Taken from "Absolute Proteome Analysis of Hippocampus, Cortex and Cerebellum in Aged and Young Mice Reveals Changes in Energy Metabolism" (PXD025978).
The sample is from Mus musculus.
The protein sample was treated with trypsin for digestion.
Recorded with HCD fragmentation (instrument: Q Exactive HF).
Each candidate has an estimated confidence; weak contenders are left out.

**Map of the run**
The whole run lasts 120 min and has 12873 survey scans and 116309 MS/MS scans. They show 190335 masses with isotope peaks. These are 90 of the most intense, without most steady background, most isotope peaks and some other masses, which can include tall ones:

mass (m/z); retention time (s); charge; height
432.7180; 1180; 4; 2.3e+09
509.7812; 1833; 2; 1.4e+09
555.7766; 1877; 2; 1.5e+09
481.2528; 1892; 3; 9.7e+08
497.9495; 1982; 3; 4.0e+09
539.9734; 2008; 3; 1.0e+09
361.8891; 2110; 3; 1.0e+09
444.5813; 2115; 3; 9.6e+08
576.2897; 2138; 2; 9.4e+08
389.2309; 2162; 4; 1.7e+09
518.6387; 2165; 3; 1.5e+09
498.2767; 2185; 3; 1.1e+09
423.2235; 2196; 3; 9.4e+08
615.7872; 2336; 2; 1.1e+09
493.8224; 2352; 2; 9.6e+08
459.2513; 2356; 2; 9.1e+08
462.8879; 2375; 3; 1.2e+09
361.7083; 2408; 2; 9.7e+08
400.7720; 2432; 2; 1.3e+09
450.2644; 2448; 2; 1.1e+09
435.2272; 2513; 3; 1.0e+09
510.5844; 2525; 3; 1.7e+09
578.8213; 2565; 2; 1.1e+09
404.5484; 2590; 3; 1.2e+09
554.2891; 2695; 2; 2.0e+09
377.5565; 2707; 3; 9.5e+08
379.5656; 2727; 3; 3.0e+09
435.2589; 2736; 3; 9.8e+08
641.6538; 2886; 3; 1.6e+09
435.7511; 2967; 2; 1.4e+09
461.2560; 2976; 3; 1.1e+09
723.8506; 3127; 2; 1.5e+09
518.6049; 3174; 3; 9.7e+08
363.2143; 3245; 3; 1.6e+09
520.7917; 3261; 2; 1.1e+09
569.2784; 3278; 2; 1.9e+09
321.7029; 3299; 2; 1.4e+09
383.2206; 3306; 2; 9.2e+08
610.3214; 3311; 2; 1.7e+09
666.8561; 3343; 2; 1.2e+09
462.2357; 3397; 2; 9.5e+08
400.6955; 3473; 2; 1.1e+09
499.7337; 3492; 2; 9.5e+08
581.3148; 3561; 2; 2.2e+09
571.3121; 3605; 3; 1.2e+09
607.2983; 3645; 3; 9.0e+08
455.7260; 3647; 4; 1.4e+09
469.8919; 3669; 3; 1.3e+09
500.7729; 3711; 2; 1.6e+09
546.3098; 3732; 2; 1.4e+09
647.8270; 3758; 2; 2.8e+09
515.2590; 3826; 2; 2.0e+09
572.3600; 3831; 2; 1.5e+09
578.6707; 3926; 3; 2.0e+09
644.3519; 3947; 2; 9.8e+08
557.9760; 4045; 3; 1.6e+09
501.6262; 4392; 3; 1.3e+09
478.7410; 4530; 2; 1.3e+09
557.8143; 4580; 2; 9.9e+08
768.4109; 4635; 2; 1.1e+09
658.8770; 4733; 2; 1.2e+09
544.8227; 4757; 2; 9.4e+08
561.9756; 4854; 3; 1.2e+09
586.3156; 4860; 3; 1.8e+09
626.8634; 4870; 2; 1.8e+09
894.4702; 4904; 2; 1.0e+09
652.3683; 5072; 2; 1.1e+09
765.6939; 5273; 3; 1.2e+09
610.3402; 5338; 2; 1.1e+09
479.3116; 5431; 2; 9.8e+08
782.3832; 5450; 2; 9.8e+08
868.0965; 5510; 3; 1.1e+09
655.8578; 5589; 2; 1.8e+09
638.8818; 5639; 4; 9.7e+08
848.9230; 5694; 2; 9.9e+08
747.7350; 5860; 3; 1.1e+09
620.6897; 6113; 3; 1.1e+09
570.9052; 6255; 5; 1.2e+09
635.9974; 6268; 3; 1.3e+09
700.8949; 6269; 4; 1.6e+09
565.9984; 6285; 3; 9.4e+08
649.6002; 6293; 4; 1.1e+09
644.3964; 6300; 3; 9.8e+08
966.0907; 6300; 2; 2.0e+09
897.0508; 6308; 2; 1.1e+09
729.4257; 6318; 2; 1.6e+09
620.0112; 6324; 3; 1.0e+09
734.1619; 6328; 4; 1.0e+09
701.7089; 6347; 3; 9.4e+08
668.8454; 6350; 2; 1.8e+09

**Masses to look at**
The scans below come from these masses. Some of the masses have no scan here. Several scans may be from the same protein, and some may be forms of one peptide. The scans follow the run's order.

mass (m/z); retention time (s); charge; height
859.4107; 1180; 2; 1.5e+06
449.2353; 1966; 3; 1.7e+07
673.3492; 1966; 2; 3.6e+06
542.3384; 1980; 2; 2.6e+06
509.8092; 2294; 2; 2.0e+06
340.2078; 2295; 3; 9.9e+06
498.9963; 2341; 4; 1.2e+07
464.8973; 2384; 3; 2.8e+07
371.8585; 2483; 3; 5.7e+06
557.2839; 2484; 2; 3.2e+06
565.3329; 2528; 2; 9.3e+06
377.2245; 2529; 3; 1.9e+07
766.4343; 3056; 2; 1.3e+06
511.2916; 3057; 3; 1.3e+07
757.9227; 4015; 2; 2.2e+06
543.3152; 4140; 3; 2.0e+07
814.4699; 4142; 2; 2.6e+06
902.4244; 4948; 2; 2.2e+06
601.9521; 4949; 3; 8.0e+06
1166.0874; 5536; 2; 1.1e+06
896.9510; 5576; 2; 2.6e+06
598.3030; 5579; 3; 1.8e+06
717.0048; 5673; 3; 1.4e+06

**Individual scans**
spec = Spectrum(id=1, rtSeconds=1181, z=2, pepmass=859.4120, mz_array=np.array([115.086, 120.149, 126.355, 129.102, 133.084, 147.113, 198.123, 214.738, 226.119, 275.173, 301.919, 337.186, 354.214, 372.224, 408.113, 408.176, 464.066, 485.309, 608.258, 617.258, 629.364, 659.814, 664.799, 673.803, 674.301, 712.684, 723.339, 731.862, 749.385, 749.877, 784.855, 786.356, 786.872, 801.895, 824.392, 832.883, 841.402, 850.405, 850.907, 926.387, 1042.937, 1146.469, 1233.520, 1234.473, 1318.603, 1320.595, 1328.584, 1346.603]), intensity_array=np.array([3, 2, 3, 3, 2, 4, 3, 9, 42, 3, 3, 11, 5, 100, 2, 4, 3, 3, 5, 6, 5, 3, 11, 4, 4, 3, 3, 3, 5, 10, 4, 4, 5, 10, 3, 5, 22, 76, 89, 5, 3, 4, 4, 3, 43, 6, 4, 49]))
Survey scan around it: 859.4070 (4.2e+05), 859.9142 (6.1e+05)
Putative peptide: SHCGCKDAQGVFIPAGK
Probability: 80%
Other contenders: other [20%]
From: Zonadhesin (Zan, O88799), if the peptide is right
Peak assignments: 372.224 = y(4), 850.907 = p-NH3++, 850.405 = p-H2O++, 1346.603 = b(13), 1318.603 = a(13), 226.119 = internal PAG, 664.799 = b(13)-H2O++, 617.258 = b(12)++, 608.258 = b(12)-H2O++, 354.214 = y(4)-H2O, 1328.584 = b(13)-H2O, 674.301 = b(13)++ isotope, 673.803 = b(13)++, 1233.520 = b(12), 147.113 = y(1), 786.356 = b(16)++, 129.102 = y(1)-H2O, 275.173 = y(3), 485.309 = y(5)

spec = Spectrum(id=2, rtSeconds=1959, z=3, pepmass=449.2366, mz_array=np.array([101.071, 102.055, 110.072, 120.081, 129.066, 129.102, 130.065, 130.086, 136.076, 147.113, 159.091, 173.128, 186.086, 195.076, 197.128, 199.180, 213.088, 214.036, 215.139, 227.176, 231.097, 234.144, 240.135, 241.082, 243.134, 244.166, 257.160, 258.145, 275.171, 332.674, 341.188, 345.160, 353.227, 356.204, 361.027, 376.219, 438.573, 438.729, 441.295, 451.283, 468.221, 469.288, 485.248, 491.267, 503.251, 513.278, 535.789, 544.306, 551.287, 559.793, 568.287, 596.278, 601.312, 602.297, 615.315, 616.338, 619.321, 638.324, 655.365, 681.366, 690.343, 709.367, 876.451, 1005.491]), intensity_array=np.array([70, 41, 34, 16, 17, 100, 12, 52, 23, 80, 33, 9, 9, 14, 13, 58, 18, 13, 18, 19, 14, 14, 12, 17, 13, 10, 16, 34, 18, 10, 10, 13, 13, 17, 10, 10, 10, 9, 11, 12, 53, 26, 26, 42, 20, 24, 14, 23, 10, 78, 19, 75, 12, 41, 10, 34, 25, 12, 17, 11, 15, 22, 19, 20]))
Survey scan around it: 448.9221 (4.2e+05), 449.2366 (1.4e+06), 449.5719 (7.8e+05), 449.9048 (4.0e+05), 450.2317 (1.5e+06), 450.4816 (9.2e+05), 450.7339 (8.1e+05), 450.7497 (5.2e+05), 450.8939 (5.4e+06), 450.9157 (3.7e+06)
Putative peptide: EEARQIQCLQK
Probability: 99%
Other contenders: none
From: cAMP-dependent protein kinase type I-alpha regulatory subunit (Prkar1a, Q9DBC7)
Peak assignments: 129.102 = y(1)-H2O, 147.113 = y(1), 596.278 = b(5)-H2O, 101.071 = Q immonium, 468.221 = b(4)-H2O, 130.086 = y(1)-NH3, 491.267 = y(4), 102.055 = a(1), 602.297 = y(5)-NH3, 258.145 = y(2)-NH3, 485.248 = internal EARQ, 469.288 = internal ARQI, 619.321 = y(5), 544.306 = y(9)++, 709.367 = b(6)-H2O, 275.171 = y(2), 356.204 = internal ARQ, 241.082 = b(2)-H2O, 257.160 = y(2)-H2O, 535.789 = y(9)-NH3++, 231.097 = a(2), 345.160 = internal IQC

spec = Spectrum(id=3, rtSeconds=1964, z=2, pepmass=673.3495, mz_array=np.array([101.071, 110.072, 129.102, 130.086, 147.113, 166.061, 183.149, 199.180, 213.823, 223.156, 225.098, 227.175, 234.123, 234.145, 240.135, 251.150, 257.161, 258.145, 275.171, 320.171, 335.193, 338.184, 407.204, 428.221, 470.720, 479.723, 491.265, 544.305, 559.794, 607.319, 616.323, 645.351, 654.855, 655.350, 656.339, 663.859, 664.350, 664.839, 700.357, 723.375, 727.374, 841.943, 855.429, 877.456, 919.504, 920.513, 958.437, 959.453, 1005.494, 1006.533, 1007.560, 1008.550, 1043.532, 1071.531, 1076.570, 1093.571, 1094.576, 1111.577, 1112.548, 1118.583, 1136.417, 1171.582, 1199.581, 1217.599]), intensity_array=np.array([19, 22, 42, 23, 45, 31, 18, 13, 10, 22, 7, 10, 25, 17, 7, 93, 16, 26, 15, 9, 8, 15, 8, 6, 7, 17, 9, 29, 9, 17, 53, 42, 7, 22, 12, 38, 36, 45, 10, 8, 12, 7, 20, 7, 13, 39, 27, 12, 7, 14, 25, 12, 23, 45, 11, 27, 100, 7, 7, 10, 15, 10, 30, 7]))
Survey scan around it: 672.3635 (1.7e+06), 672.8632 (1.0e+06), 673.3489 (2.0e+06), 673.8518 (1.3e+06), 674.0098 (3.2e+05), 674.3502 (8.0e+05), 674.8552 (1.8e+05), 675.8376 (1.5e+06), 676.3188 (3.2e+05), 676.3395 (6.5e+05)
Same neutral mass as scan 2, in a different charge state and at about the same time. The peaks in common include scan 2's y(1), y(2), y(4) and y(9)++.
Putative peptide: EEARQIQCLQK
Probability: 99%
Other contenders: none
From: cAMP-dependent protein kinase type I-alpha regulatory subunit (Prkar1a, Q9DBC7)
Peak assignments: 1071.531 = b(9), 147.113 = y(1), 664.839 = p-NH3++, 129.102 = y(1)-H2O, 664.350 = p-H2O++, 1199.581 = b(10), 544.305 = y(9)++, 958.437 = b(8), 258.145 = y(2)-NH3, 1043.532 = a(9), 130.086 = y(1)-NH3, 855.429 = b(7), 101.071 = Q immonium, 479.723 = b(8)++, 257.161 = y(2)-H2O, 275.171 = y(2), 727.374 = b(6), 1171.582 = a(10), 491.265 = y(4), 470.720 = b(8)-H2O++, 428.221 = b(7)++
Probable co-eluting peptide: LHSSPVSSTLTSK (2+, m/z 672.36): 234.145 = y(2), 251.150 = b(2), 335.193 = y(3), 338.184 = b(3), 919.504 = y(9), 1093.571 = y(11)

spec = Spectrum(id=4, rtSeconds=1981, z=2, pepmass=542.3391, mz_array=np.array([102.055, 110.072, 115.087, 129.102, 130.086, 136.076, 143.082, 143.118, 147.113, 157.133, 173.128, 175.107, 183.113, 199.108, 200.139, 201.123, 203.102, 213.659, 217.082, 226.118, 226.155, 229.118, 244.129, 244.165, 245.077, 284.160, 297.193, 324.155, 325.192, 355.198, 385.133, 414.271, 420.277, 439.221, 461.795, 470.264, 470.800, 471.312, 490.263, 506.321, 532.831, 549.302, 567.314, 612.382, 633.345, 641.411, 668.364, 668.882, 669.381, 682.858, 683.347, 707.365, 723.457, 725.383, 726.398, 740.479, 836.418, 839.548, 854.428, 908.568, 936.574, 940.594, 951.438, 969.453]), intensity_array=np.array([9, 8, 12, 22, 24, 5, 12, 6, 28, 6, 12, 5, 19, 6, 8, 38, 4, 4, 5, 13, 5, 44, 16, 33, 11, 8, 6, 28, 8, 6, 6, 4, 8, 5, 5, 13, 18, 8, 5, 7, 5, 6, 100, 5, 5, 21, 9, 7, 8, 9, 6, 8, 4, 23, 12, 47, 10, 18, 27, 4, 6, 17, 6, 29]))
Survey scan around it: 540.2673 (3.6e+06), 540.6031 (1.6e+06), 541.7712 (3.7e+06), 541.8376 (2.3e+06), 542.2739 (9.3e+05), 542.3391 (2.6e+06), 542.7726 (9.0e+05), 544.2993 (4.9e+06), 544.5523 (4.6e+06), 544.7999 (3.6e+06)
Putative peptide: AATVVARGPLK isolated at M+1
Probability: 99%
Other contenders: none
From: cAMP-dependent protein kinase type I-alpha regulatory subunit (Prkar1a, Q9DBC7) (or a close relative)
Peak assignments: 740.479 = y(7), 147.113 = y(1), 130.086 = y(1)-NH3, 129.102 = y(1)-H2O, 641.411 = y(6), 839.548 = y(8), 470.800 = y(9)++, 940.594 = y(9), 244.129 = b(3), 226.118 = b(3)-H2O, 143.082 = b(2), 115.087 = a(2), 420.277 = y(8)++, 506.321 = y(10)++, 461.795 = y(9)-H2O++, 532.831 = p-H2O++, 723.457 = y(7)-NH3, 414.271 = y(4)

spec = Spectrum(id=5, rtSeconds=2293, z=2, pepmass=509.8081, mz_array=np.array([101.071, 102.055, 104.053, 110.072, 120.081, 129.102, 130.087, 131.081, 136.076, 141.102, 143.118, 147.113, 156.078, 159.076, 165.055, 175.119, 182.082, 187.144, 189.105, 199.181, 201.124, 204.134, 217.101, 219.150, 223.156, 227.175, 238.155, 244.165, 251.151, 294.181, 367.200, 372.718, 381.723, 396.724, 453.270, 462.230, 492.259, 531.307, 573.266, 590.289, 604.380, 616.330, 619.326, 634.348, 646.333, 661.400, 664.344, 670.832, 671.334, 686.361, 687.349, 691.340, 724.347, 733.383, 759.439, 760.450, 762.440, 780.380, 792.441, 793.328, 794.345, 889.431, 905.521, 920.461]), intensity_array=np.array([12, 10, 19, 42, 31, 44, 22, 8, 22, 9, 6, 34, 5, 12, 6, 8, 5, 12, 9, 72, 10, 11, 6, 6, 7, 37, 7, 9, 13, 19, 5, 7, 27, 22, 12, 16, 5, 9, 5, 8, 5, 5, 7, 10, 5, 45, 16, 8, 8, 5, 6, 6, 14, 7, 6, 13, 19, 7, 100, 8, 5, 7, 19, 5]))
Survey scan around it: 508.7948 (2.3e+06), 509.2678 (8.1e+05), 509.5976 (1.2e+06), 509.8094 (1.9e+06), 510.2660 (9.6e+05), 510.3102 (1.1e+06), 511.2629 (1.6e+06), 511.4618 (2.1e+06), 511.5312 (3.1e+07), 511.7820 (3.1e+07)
Putative peptide: ILMGSTLRK
Probability: 98%
Other contenders: none
From: cAMP-dependent protein kinase type I-alpha regulatory subunit (Prkar1a, Q9DBC7) (or a close relative)
Peak assignments: 792.441 = y(7), 199.181 = a(2), 661.400 = y(6), 129.102 = y(1)-H2O, 227.175 = b(2), 147.113 = y(1), 130.087 = y(1)-NH3, 396.724 = y(7)++, 104.053 = M immonium, 294.181 = y(5)-NH3++, 905.521 = y(8), 453.270 = y(8)++, 604.380 = y(5)

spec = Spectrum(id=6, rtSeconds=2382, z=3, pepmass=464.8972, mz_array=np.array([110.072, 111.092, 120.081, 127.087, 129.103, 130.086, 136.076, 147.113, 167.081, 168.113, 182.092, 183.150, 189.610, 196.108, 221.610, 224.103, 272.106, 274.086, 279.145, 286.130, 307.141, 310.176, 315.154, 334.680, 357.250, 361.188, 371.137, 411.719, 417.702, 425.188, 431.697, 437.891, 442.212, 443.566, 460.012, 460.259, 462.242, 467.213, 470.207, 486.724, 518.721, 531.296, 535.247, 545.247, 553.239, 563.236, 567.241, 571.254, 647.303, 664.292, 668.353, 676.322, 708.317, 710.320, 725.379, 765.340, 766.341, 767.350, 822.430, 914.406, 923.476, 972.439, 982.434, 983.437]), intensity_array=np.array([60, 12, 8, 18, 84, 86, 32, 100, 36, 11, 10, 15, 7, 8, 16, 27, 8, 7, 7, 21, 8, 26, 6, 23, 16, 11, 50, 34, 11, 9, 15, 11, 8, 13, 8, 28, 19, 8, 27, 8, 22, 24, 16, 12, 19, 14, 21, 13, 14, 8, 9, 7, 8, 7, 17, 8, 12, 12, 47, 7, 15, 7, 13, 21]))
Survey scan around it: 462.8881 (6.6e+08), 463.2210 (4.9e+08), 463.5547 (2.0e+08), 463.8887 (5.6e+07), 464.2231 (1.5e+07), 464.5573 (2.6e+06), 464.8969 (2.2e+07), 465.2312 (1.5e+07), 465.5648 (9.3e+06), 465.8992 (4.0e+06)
Putative peptide: AIQCQNFQCPLK
Probability: 65%
Other contenders: other [35%]
From: Zonadhesin (Zan, O88799), if the peptide is right
Peak assignments: 147.113 = y(1), 130.086 = y(1)-NH3, 129.103 = y(1)-H2O, 460.259 = y(4), 357.250 = y(3), 120.081 = F immonium

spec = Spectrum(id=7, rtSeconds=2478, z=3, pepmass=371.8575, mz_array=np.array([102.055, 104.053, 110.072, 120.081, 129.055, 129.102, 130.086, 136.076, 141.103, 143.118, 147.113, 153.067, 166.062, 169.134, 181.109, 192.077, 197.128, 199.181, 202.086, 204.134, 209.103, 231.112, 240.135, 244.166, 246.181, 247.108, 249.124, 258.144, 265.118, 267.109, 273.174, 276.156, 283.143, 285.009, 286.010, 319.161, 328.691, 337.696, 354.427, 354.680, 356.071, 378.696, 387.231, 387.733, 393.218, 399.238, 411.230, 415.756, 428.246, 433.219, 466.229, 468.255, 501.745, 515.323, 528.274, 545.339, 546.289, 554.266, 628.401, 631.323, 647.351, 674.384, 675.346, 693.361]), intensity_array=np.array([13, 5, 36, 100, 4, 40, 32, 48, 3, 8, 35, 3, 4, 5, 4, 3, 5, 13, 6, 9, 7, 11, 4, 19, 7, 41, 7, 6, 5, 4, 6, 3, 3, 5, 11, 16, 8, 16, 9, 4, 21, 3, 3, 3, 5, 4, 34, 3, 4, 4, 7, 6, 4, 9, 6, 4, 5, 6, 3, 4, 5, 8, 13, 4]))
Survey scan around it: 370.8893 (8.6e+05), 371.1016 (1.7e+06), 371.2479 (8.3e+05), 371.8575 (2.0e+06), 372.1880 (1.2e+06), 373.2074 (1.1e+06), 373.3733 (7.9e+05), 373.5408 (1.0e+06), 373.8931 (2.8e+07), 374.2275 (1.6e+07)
Putative peptide: EYFERLEK
Probability: 99%
Other contenders: none
From: cAMP-dependent protein kinase type I-alpha regulatory subunit (Prkar1a, Q9DBC7)
Peak assignments: 120.081 = F immonium, 136.076 = Y immonium, 129.102 = y(1)-H2O, 147.113 = y(1), 411.230 = y(6)++, 130.086 = y(1)-NH3, 337.696 = y(5)++, 102.055 = a(1), 328.691 = y(5)-H2O++, 674.384 = y(5), 273.174 = y(4)++, 258.144 = y(2)-H2O, 265.118 = a(2), 399.238 = internal ERL, 433.219 = internal FER, 545.339 = y(4), 276.156 = y(2)

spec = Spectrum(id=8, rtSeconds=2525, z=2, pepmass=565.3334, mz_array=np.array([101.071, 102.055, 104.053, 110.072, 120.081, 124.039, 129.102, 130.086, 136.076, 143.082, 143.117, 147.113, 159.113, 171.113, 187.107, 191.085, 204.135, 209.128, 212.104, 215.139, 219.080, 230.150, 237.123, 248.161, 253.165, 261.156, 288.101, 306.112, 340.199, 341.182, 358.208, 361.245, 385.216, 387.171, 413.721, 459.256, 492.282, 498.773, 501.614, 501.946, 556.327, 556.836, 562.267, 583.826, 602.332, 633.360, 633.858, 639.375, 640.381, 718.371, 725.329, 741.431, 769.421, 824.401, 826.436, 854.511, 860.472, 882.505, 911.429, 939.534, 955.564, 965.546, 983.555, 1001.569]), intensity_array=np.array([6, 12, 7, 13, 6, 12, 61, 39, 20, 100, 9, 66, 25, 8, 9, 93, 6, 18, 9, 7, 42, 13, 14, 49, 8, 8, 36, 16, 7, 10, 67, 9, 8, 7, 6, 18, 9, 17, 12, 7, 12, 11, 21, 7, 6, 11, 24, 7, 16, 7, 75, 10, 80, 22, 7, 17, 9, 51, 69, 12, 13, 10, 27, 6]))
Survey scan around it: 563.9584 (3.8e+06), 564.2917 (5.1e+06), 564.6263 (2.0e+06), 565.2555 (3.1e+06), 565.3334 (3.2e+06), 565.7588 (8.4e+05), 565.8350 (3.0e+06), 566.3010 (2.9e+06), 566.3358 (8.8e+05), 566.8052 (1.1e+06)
Putative peptide: LRLQEEITK
Probability: 99%
Other contenders: none
From: Ubiquitin carboxyl-terminal hydrolase 14 (Usp14, Q9JMA1)
Peak assignments: 769.421 = b(6), 147.113 = y(1), 129.102 = y(1)-H2O, 882.505 = b(7), 248.161 = y(2), 130.086 = y(1)-NH3, 983.555 = b(8), 854.511 = a(7), 640.381 = b(5), 955.564 = a(8), 230.150 = y(2)-H2O, 556.327 = p-H2O++, 102.055 = E immonium, 965.546 = b(8)-H2O, 741.431 = a(6), 492.282 = b(8)++, 361.245 = y(3), 860.472 = y(7), 253.165 = b(2)-NH3, 385.216 = b(6)++, 101.071 = Q immonium

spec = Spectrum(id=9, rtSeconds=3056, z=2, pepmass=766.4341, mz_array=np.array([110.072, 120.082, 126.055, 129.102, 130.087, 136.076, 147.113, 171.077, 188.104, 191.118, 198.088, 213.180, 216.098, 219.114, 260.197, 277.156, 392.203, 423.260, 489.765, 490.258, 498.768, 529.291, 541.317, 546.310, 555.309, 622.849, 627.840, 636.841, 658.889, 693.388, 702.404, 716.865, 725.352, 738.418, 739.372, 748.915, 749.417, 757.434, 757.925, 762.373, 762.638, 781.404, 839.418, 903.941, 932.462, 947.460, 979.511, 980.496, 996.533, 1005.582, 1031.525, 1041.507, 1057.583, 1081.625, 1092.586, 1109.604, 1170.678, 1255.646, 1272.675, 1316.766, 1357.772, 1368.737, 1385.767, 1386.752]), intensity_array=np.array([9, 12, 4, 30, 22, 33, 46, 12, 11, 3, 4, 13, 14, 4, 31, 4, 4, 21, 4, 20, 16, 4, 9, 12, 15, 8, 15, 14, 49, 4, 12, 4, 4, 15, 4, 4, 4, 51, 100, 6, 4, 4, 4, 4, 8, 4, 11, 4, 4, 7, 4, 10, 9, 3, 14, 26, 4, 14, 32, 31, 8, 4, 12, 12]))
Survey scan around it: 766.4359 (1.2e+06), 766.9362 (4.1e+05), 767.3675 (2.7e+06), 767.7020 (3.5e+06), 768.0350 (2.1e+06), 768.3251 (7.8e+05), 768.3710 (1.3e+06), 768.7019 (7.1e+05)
Putative peptide: QSPTLQRNALYIK
Probability: 98%
Other contenders: none
From: Ubiquitin carboxyl-terminal hydrolase 14 (Usp14, Q9JMA1)
Peak assignments: 757.925 = p-NH3++, 757.434 = p-H2O++, 658.889 = y(11)++, 147.113 = y(1), 136.076 = Y immonium, 1272.675 = b(11), 260.197 = y(2), 1316.766 = y(11), 129.102 = y(1)-H2O, 1109.604 = b(10), 130.087 = y(1)-NH3, 423.260 = y(3), 490.258 = b(9)-NH3++, 498.768 = b(9)++, 555.309 = b(10)++, 627.840 = b(11)-H2O++, 216.098 = b(2), 1092.586 = b(10)-NH3, 1255.646 = b(11)-NH3, 636.841 = b(11)++, 1386.752 = y(12)-NH3, 1385.767 = b(12), 546.310 = b(10)-H2O++, 702.404 = y(12)++, 979.511 = b(9)-NH3, 188.104 = a(2), 1005.582 = y(8), 277.156 = internal LY, 198.088 = b(2)-H2O, 1368.737 = b(12)-NH3, 996.533 = b(9), 489.765 = b(9)-H2O++, 693.388 = b(12)++

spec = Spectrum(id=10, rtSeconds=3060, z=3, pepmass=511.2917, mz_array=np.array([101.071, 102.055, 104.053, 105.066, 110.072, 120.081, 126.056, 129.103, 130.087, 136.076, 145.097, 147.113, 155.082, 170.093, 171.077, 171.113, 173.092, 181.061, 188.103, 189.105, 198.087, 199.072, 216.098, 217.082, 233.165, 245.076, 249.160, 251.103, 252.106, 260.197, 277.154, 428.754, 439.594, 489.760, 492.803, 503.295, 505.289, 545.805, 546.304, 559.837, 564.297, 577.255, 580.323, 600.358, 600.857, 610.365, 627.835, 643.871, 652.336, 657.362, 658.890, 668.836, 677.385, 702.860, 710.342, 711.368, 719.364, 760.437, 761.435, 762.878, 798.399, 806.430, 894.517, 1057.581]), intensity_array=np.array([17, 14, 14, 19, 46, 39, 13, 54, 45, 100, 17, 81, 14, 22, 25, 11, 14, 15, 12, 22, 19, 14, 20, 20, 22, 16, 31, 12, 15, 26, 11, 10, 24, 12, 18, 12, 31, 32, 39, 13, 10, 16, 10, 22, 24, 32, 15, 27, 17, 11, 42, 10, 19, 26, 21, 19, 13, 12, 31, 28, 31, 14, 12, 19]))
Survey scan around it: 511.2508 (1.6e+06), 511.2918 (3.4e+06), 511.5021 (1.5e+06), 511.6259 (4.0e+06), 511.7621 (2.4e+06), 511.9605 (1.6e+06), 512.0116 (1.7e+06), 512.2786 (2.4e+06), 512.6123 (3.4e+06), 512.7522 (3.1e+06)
The same neutral mass as scan 9, at another charge and at about the same time. Shared peaks include scan 9's b(2), y(1), y(2) and y(11)++.
Putative peptide: QSPTLQRNALYIK
Probability: 99%
Other contenders: none
From: Ubiquitin carboxyl-terminal hydrolase 14 (Usp14, Q9JMA1)
Peak assignments: 136.076 = Y immonium, 147.113 = y(1), 129.103 = y(1)-H2O, 130.087 = y(1)-NH3, 658.890 = y(11)++, 546.304 = b(10)-H2O++, 610.365 = y(10)++, 505.289 = p-H2O+++, 260.197 = y(2), 439.594 = y(11)+++, 216.098 = b(2), 198.087 = b(2)-H2O, 101.071 = a(1), 627.835 = b(11)-H2O++, 199.072 = b(2)-NH3, 559.837 = y(9)++, 489.760 = b(9)-H2O++, 188.103 = a(2), 503.295 = y(8)++

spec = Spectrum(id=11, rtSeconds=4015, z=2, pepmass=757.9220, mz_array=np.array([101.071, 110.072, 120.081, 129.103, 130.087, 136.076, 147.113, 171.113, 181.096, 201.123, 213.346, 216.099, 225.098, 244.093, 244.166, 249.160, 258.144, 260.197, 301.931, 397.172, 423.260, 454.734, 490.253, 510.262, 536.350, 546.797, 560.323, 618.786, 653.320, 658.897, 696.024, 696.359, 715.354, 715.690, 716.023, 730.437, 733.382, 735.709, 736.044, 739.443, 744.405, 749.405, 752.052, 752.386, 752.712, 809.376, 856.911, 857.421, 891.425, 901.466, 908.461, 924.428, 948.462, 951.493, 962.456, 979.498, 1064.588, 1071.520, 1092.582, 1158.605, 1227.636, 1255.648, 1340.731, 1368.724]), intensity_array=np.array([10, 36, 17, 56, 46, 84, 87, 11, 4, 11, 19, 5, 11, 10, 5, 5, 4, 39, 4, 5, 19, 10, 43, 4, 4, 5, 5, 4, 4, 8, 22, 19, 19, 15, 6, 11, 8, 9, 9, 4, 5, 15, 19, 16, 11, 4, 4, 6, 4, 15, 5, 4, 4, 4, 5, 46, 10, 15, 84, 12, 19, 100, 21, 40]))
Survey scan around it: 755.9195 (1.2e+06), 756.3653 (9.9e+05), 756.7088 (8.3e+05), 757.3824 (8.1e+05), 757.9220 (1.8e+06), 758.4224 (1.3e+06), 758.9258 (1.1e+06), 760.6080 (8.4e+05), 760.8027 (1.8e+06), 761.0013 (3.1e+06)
Against scan 9, this peptide measures about 17.02 Da lighter. Shared peaks include scan 9's y(1), y(2) and y(3). Shifted by that mass, divided by the ion's charge: scan 9's b(9) to 979.498, b(9)++ to 490.253, b(10) to 1092.582, b(10)++ to 546.797, b(11) to 1255.648.
Putative peptide: (pyro)-QSPTLQRNALYIK
Probability: 99%
Other contenders: none
From: Ubiquitin carboxyl-terminal hydrolase 14 (Usp14, Q9JMA1)
Peak assignments: 1255.648 = b(11), 147.113 = y(1), 136.076 = Y immonium, 1092.582 = b(10), 129.103 = y(1)-H2O, 130.087 = y(1)-NH3, 979.498 = b(9), 490.253 = b(9)++, 1368.724 = b(12), 260.197 = y(2), 1340.731 = a(12), 423.260 = y(3), 749.405 = p-NH3++, 101.071 = Q immonium, 454.734 = b(8)++, 1064.588 = a(10), 908.461 = b(8), 546.797 = b(10)++, 397.172 = b(4), 510.262 = b(5), 891.425 = b(8)-NH3, 536.350 = y(4)

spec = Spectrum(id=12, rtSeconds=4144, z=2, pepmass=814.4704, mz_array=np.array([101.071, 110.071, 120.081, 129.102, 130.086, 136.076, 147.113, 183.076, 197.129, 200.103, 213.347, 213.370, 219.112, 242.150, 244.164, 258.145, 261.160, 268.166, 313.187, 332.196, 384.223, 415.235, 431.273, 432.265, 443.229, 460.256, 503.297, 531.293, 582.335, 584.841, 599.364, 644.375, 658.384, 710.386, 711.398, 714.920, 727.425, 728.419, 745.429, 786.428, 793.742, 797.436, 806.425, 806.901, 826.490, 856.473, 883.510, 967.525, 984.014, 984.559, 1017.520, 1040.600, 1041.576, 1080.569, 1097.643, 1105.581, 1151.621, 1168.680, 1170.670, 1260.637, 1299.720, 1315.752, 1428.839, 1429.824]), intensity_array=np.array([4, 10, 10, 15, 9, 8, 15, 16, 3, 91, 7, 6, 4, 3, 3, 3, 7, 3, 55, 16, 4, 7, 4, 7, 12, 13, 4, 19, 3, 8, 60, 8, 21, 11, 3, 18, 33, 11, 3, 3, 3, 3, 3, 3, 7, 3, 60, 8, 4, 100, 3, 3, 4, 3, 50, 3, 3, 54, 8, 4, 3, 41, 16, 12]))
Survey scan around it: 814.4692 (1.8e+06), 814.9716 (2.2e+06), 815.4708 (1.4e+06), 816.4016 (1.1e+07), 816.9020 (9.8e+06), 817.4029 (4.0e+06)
Putative peptide: AQLFALTGVQPARQK
Probability: 99%
Other contenders: none
From: Ubiquitin carboxyl-terminal hydrolase 14 (Usp14, Q9JMA1)
Peak assignments: 984.559 = y(9), 200.103 = b(2), 883.510 = y(8), 599.364 = y(5), 313.187 = b(3), 1168.680 = y(11), 1097.643 = y(10), 1315.752 = y(12), 727.425 = y(6), 658.384 = y(12)++, 531.293 = b(5), 714.920 = y(13)++, 332.196 = internal LFA, 183.076 = b(2)-NH3, 1428.839 = y(13), 129.102 = y(1)-H2O, 147.113 = y(1), 460.256 = b(4), 443.229 = b(4)-NH3, 120.081 = F immonium, 130.086 = y(1)-NH3, 967.525 = y(9)-NH3, 644.375 = b(6), 584.841 = y(11)++, 826.490 = y(7), 261.160 = internal LF, 503.297 = a(5), 101.071 = Q immonium, 431.273 = y(3), 219.112 = internal FA, 258.145 = y(2)-NH3, 582.335 = y(5)-NH3, 745.429 = b(7), 242.150 = internal QL

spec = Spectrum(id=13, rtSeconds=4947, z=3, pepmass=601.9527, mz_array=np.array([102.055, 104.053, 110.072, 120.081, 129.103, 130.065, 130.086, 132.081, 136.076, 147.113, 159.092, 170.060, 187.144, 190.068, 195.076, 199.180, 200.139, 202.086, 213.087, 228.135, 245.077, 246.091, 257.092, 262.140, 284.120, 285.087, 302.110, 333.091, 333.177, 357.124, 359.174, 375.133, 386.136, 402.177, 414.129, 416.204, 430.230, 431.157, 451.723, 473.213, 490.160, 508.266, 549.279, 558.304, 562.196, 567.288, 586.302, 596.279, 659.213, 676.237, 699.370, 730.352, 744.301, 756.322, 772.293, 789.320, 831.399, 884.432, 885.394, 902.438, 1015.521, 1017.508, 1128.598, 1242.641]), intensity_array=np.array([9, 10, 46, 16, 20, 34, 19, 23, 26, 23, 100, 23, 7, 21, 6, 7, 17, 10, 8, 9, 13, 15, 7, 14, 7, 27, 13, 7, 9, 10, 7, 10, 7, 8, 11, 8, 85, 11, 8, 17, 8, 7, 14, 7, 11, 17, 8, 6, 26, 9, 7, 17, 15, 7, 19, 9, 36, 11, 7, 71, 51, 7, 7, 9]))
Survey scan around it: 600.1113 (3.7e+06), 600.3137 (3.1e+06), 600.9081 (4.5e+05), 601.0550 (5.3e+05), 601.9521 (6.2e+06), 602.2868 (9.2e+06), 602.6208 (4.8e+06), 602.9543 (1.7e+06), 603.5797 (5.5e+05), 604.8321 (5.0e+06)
Putative peptide: WDEMNILATYHPADK
Probability: 99%
Other contenders: none
From: Protein phosphatase inhibitor 2 (Ppp1r2, Q9DCL8)
Peak assignments: 159.092 = W immonium, 430.230 = y(4), 902.438 = y(8), 1015.521 = y(9), 110.072 = H immonium, 831.399 = y(7), 136.076 = Y immonium, 659.213 = b(5)-NH3, 147.113 = y(1), 129.103 = y(1)-H2O, 772.293 = b(6)-NH3, 130.086 = y(1)-NH3, 730.352 = y(6), 567.288 = y(5), 200.139 = internal NI-CO, 473.213 = internal ATYH, 246.091 = internal MN, 262.140 = y(2), 549.279 = y(5)-H2O, 245.077 = internal DE, 302.110 = b(2), 884.432 = y(8)-H2O, 562.196 = b(4), 431.157 = b(3), 104.053 = M immonium, 357.124 = internal EMN-H2O, 375.133 = internal EMN, 676.237 = b(5), 789.320 = b(6), 102.055 = E immonium, 228.135 = internal NI, 333.177 = y(3), 1242.641 = y(11), 490.160 = internal DEMN, 402.177 = internal TYH, 451.723 = y(8)++, 416.204 = y(7)++, 1128.598 = y(10), 359.174 = internal MNI, 508.266 = y(9)++, 596.279 = p-NH3+++

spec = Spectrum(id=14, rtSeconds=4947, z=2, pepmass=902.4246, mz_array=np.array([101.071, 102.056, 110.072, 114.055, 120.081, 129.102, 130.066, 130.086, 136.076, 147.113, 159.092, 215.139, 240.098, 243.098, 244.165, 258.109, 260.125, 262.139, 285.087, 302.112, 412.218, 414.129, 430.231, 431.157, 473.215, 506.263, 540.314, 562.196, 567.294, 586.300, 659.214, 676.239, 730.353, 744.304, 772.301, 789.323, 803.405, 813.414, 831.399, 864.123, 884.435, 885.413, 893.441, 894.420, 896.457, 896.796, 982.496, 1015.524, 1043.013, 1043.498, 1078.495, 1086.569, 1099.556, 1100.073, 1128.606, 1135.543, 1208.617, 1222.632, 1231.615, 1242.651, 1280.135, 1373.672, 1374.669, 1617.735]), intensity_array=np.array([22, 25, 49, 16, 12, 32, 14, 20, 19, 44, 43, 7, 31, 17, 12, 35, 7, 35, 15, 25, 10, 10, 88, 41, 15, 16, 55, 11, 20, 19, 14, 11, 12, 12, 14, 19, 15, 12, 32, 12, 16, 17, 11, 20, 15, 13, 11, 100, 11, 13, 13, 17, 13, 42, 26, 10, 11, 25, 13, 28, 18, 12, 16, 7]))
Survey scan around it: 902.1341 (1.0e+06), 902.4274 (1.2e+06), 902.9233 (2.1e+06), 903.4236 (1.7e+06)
The same neutral mass as scan 13, at another charge and at about the same time. The peaks in common include scan 13's y(2), y(4), y(5), y(6), y(7), y(9), y(10) and y(11).
Putative peptide: WDEMNILATYHPADK
Probability: 99%
Other contenders: none
From: Protein phosphatase inhibitor 2 (Ppp1r2, Q9DCL8)
Peak assignments: 1015.524 = y(9), 430.231 = y(4), 110.072 = H immonium, 147.113 = y(1), 159.092 = W immonium, 431.157 = b(3), 262.139 = y(2), 129.102 = y(1)-H2O, 831.399 = y(7), 1242.651 = y(11), 1128.606 = y(10), 102.056 = E immonium, 302.112 = b(2), 567.294 = y(5), 130.086 = y(1)-NH3, 136.076 = Y immonium, 789.323 = b(6), 885.413 = y(8)-NH3, 1374.669 = y(12) isotope, 884.435 = y(8)-H2O, 473.215 = internal ATYH, 659.214 = b(5)-NH3, 772.301 = b(6)-NH3, 730.353 = y(6), 1373.672 = y(12), 562.196 = b(4), 676.239 = b(5), 412.218 = y(4)-H2O, 1617.735 = y(14)

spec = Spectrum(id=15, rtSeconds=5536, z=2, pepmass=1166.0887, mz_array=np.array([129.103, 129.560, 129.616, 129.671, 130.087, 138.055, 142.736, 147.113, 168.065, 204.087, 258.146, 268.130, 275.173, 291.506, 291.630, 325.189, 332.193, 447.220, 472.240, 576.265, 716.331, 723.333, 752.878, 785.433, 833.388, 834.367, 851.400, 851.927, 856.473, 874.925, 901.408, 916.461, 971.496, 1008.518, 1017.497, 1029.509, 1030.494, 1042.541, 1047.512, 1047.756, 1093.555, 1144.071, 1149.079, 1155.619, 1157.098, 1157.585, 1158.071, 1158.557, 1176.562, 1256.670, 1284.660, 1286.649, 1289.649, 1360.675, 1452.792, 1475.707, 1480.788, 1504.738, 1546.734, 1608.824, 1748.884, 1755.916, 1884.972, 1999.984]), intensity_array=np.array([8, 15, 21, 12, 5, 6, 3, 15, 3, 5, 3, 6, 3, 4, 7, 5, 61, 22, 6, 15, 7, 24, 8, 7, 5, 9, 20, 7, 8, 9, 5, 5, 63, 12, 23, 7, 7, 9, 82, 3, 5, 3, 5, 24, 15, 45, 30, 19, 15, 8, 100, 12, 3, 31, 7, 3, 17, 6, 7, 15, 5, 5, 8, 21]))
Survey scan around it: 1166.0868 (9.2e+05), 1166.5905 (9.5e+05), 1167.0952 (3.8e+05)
Putative peptide: WERLTVADALEPVQFEDGQK
Probability: 99%
Other contenders: none
From: cAMP-dependent protein kinase type I-alpha regulatory subunit (Prkar1a, Q9DBC7)
Peak assignments: 1284.660 = b(11), 1047.512 = y(9), 971.496 = b(8), 332.193 = y(3), 1157.585 = p-NH3++, 1360.675 = y(12), 1155.619 = b(10), 723.333 = y(6), 447.220 = y(4), 1999.984 = b(17), 851.400 = y(7), 1158.557 = y(10)-H2O, 1480.788 = b(13), 1157.098 = p-H2O++, 1176.562 = y(10), 576.265 = y(5), 147.113 = y(1), 1608.824 = b(14), 1008.518 = y(18)++, 834.367 = y(7)-NH3, 1042.541 = b(9), 856.473 = b(7), 1884.972 = b(16), 1256.670 = a(11), 129.103 = y(1)-H2O, 1029.509 = y(9)-H2O, 1452.792 = a(13), 716.331 = internal PVQFED, 1030.494 = y(9)-NH3, 1546.734 = y(14), 785.433 = b(6), 833.388 = y(7)-H2O, 1755.916 = b(15), 325.189 = internal PVQ, 130.087 = y(1)-NH3, 258.146 = y(2)-NH3, 1475.707 = y(13), 275.173 = y(2), 1289.649 = y(11)

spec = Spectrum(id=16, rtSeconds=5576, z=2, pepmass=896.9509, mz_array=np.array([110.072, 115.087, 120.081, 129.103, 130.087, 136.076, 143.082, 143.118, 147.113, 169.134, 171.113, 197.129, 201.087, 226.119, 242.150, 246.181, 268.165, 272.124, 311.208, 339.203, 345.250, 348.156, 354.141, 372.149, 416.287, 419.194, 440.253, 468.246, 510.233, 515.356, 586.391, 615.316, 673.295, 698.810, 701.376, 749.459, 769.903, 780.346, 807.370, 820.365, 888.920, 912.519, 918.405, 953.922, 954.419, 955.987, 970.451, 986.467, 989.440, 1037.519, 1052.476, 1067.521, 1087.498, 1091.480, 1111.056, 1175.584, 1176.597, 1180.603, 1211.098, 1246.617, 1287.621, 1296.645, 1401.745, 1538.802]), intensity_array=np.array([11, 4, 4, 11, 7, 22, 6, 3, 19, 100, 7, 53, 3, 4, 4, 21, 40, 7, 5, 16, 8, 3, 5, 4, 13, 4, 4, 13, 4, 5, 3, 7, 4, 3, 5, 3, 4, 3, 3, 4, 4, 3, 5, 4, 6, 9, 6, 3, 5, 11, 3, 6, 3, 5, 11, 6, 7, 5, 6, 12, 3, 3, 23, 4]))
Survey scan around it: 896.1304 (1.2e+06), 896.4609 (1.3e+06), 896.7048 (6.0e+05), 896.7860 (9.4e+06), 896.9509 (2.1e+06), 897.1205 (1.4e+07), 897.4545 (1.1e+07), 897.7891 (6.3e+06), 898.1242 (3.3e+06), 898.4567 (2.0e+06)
Putative peptide: ENQLQLSCFINQEVK
Probability: 90%
Other contenders: none
From: Ubiquitin carboxyl-terminal hydrolase 14 (Usp14, Q9JMA1)
Peak assignments: 246.181 = y(2), 147.113 = y(1), 129.103 = y(1)-H2O, 130.087 = y(1)-NH3, 1067.521 = y(9), 1180.603 = y(10), 354.141 = b(3)-H2O, 120.081 = F immonium, 372.149 = b(3)

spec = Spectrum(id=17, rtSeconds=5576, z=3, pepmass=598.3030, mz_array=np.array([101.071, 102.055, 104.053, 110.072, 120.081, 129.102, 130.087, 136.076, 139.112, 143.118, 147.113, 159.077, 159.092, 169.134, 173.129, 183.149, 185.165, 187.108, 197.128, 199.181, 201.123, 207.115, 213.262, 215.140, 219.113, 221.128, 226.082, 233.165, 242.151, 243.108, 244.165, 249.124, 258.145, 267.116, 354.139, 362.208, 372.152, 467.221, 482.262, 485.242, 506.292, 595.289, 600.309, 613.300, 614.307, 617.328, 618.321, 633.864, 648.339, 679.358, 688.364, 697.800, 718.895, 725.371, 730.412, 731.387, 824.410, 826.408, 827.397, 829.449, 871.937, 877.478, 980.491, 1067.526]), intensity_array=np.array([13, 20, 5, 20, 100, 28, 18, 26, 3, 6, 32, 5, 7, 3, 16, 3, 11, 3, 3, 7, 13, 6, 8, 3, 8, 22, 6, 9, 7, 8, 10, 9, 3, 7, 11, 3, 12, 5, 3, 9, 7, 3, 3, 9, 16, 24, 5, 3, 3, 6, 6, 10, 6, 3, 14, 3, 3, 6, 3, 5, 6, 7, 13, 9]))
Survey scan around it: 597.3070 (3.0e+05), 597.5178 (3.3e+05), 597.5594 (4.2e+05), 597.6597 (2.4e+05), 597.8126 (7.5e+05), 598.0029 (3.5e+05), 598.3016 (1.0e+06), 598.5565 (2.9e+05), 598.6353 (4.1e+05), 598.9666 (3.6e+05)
Same neutral mass as scan 16, in a different charge state and at about the same time. Recurring here: scan 16's b(3), y(1) and y(9).
Putative peptide: ENQLQLSCFINQEVK
Probability: 99%
Other contenders: none
From: Ubiquitin carboxyl-terminal hydrolase 14 (Usp14, Q9JMA1)
Peak assignments: 120.081 = F immonium, 147.113 = y(1), 129.102 = y(1)-H2O, 617.328 = y(5), 102.055 = a(1), 130.087 = y(1)-NH3, 173.129 = internal LS-CO, 730.412 = y(6), 980.491 = y(8), 101.071 = Q immonium, 201.123 = internal LS, 372.152 = b(3), 354.139 = b(3)-H2O, 1067.526 = y(9), 613.300 = b(5), 485.242 = b(4), 243.108 = internal NQ, 877.478 = y(7), 242.151 = internal QL, 226.082 = b(2)-H2O, 467.221 = b(4)-H2O, 595.289 = b(5)-H2O, 600.309 = y(5)-NH3

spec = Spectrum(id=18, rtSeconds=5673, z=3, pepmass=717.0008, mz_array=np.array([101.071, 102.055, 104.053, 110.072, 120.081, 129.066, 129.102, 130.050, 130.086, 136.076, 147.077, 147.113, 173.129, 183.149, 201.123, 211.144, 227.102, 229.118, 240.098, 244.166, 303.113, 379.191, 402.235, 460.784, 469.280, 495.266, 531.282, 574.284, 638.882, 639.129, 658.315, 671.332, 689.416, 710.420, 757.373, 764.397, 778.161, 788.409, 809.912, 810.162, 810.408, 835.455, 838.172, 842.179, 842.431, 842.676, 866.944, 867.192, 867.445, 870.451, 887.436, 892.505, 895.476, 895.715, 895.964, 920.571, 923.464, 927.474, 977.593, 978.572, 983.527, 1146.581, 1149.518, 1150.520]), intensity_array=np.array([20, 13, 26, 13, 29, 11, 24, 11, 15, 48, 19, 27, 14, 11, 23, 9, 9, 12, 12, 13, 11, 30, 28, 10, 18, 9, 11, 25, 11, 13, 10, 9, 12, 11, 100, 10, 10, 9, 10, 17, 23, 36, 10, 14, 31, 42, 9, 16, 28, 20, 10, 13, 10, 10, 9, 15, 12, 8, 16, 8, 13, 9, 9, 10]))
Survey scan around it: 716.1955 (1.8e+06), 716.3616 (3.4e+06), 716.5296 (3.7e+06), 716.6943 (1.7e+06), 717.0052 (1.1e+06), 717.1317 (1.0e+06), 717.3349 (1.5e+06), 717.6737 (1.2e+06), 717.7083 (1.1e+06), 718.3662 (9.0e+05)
Putative peptide: NGMTVLMMGSADALPEEPSAK
Probability: 90%
Other contenders: none
From: Ubiquitin carboxyl-terminal hydrolase 14 (Usp14, Q9JMA1)
Peak assignments: 757.373 = y(7), 379.191 = y(7)++, 402.235 = y(4), 147.113 = y(1), 104.053 = M immonium, 129.102 = y(1)-H2O, 201.123 = y(2)-NH3, 870.451 = y(8), 130.086 = y(1)-NH3, 102.055 = E immonium, 531.282 = y(5), 303.113 = b(3)

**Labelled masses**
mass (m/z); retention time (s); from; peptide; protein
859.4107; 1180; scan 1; SHCGCKDAQGVFIPAGK (uncertain); Zan, if the peptide is right
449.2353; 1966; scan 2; EEARQIQCLQK; Prkar1a
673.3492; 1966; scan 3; EEARQIQCLQK; Prkar1a
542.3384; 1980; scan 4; AATVVARGPLK isolated at M+1; Prkar1a (or a close relative)
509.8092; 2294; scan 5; ILMGSTLRK; Prkar1a (or a close relative)
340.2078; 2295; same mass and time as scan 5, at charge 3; ILMGSTLRK; Prkar1a (or a close relative)
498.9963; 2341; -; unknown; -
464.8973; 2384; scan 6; AIQCQNFQCPLK (uncertain); Zan, if the peptide is right
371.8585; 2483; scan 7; EYFERLEK; Prkar1a
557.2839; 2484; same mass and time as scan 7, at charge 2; EYFERLEK; Prkar1a
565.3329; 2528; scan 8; LRLQEEITK; Usp14
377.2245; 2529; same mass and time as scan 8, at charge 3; LRLQEEITK; Usp14
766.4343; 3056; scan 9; QSPTLQRNALYIK; Usp14
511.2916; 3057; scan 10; QSPTLQRNALYIK; Usp14
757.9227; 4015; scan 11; (pyro)-QSPTLQRNALYIK; Usp14
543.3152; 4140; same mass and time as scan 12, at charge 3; AQLFALTGVQPARQK; Usp14
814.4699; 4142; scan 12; AQLFALTGVQPARQK; Usp14
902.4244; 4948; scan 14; WDEMNILATYHPADK; Ppp1r2
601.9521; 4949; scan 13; WDEMNILATYHPADK; Ppp1r2
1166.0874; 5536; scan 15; WERLTVADALEPVQFEDGQK; Prkar1a
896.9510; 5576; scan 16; ENQLQLSCFINQEVK; Usp14
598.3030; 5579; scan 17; ENQLQLSCFINQEVK; Usp14
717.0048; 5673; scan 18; NGMTVLMMGSADALPEEPSAK; Usp14

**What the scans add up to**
- Scans 2, 3, 4, 5, 7 and 15: 5 peptides of cAMP-dependent protein kinase type I-alpha regulatory subunit (Prkar1a, Q9DBC7). These scans cover residues 52-70, 234-242, 262-281 and 336-346 of its 381 residues. 2 of the peptides could also come from a close relative.
- Scans 8, 9, 10, 11, 12, 16, 17 and 18: 5 peptides of Ubiquitin carboxyl-terminal hydrolase 14 (Usp14, Q9JMA1). These scans cover residues 31-45, 65-85, 270-284 and 292-313 of its 493 residues.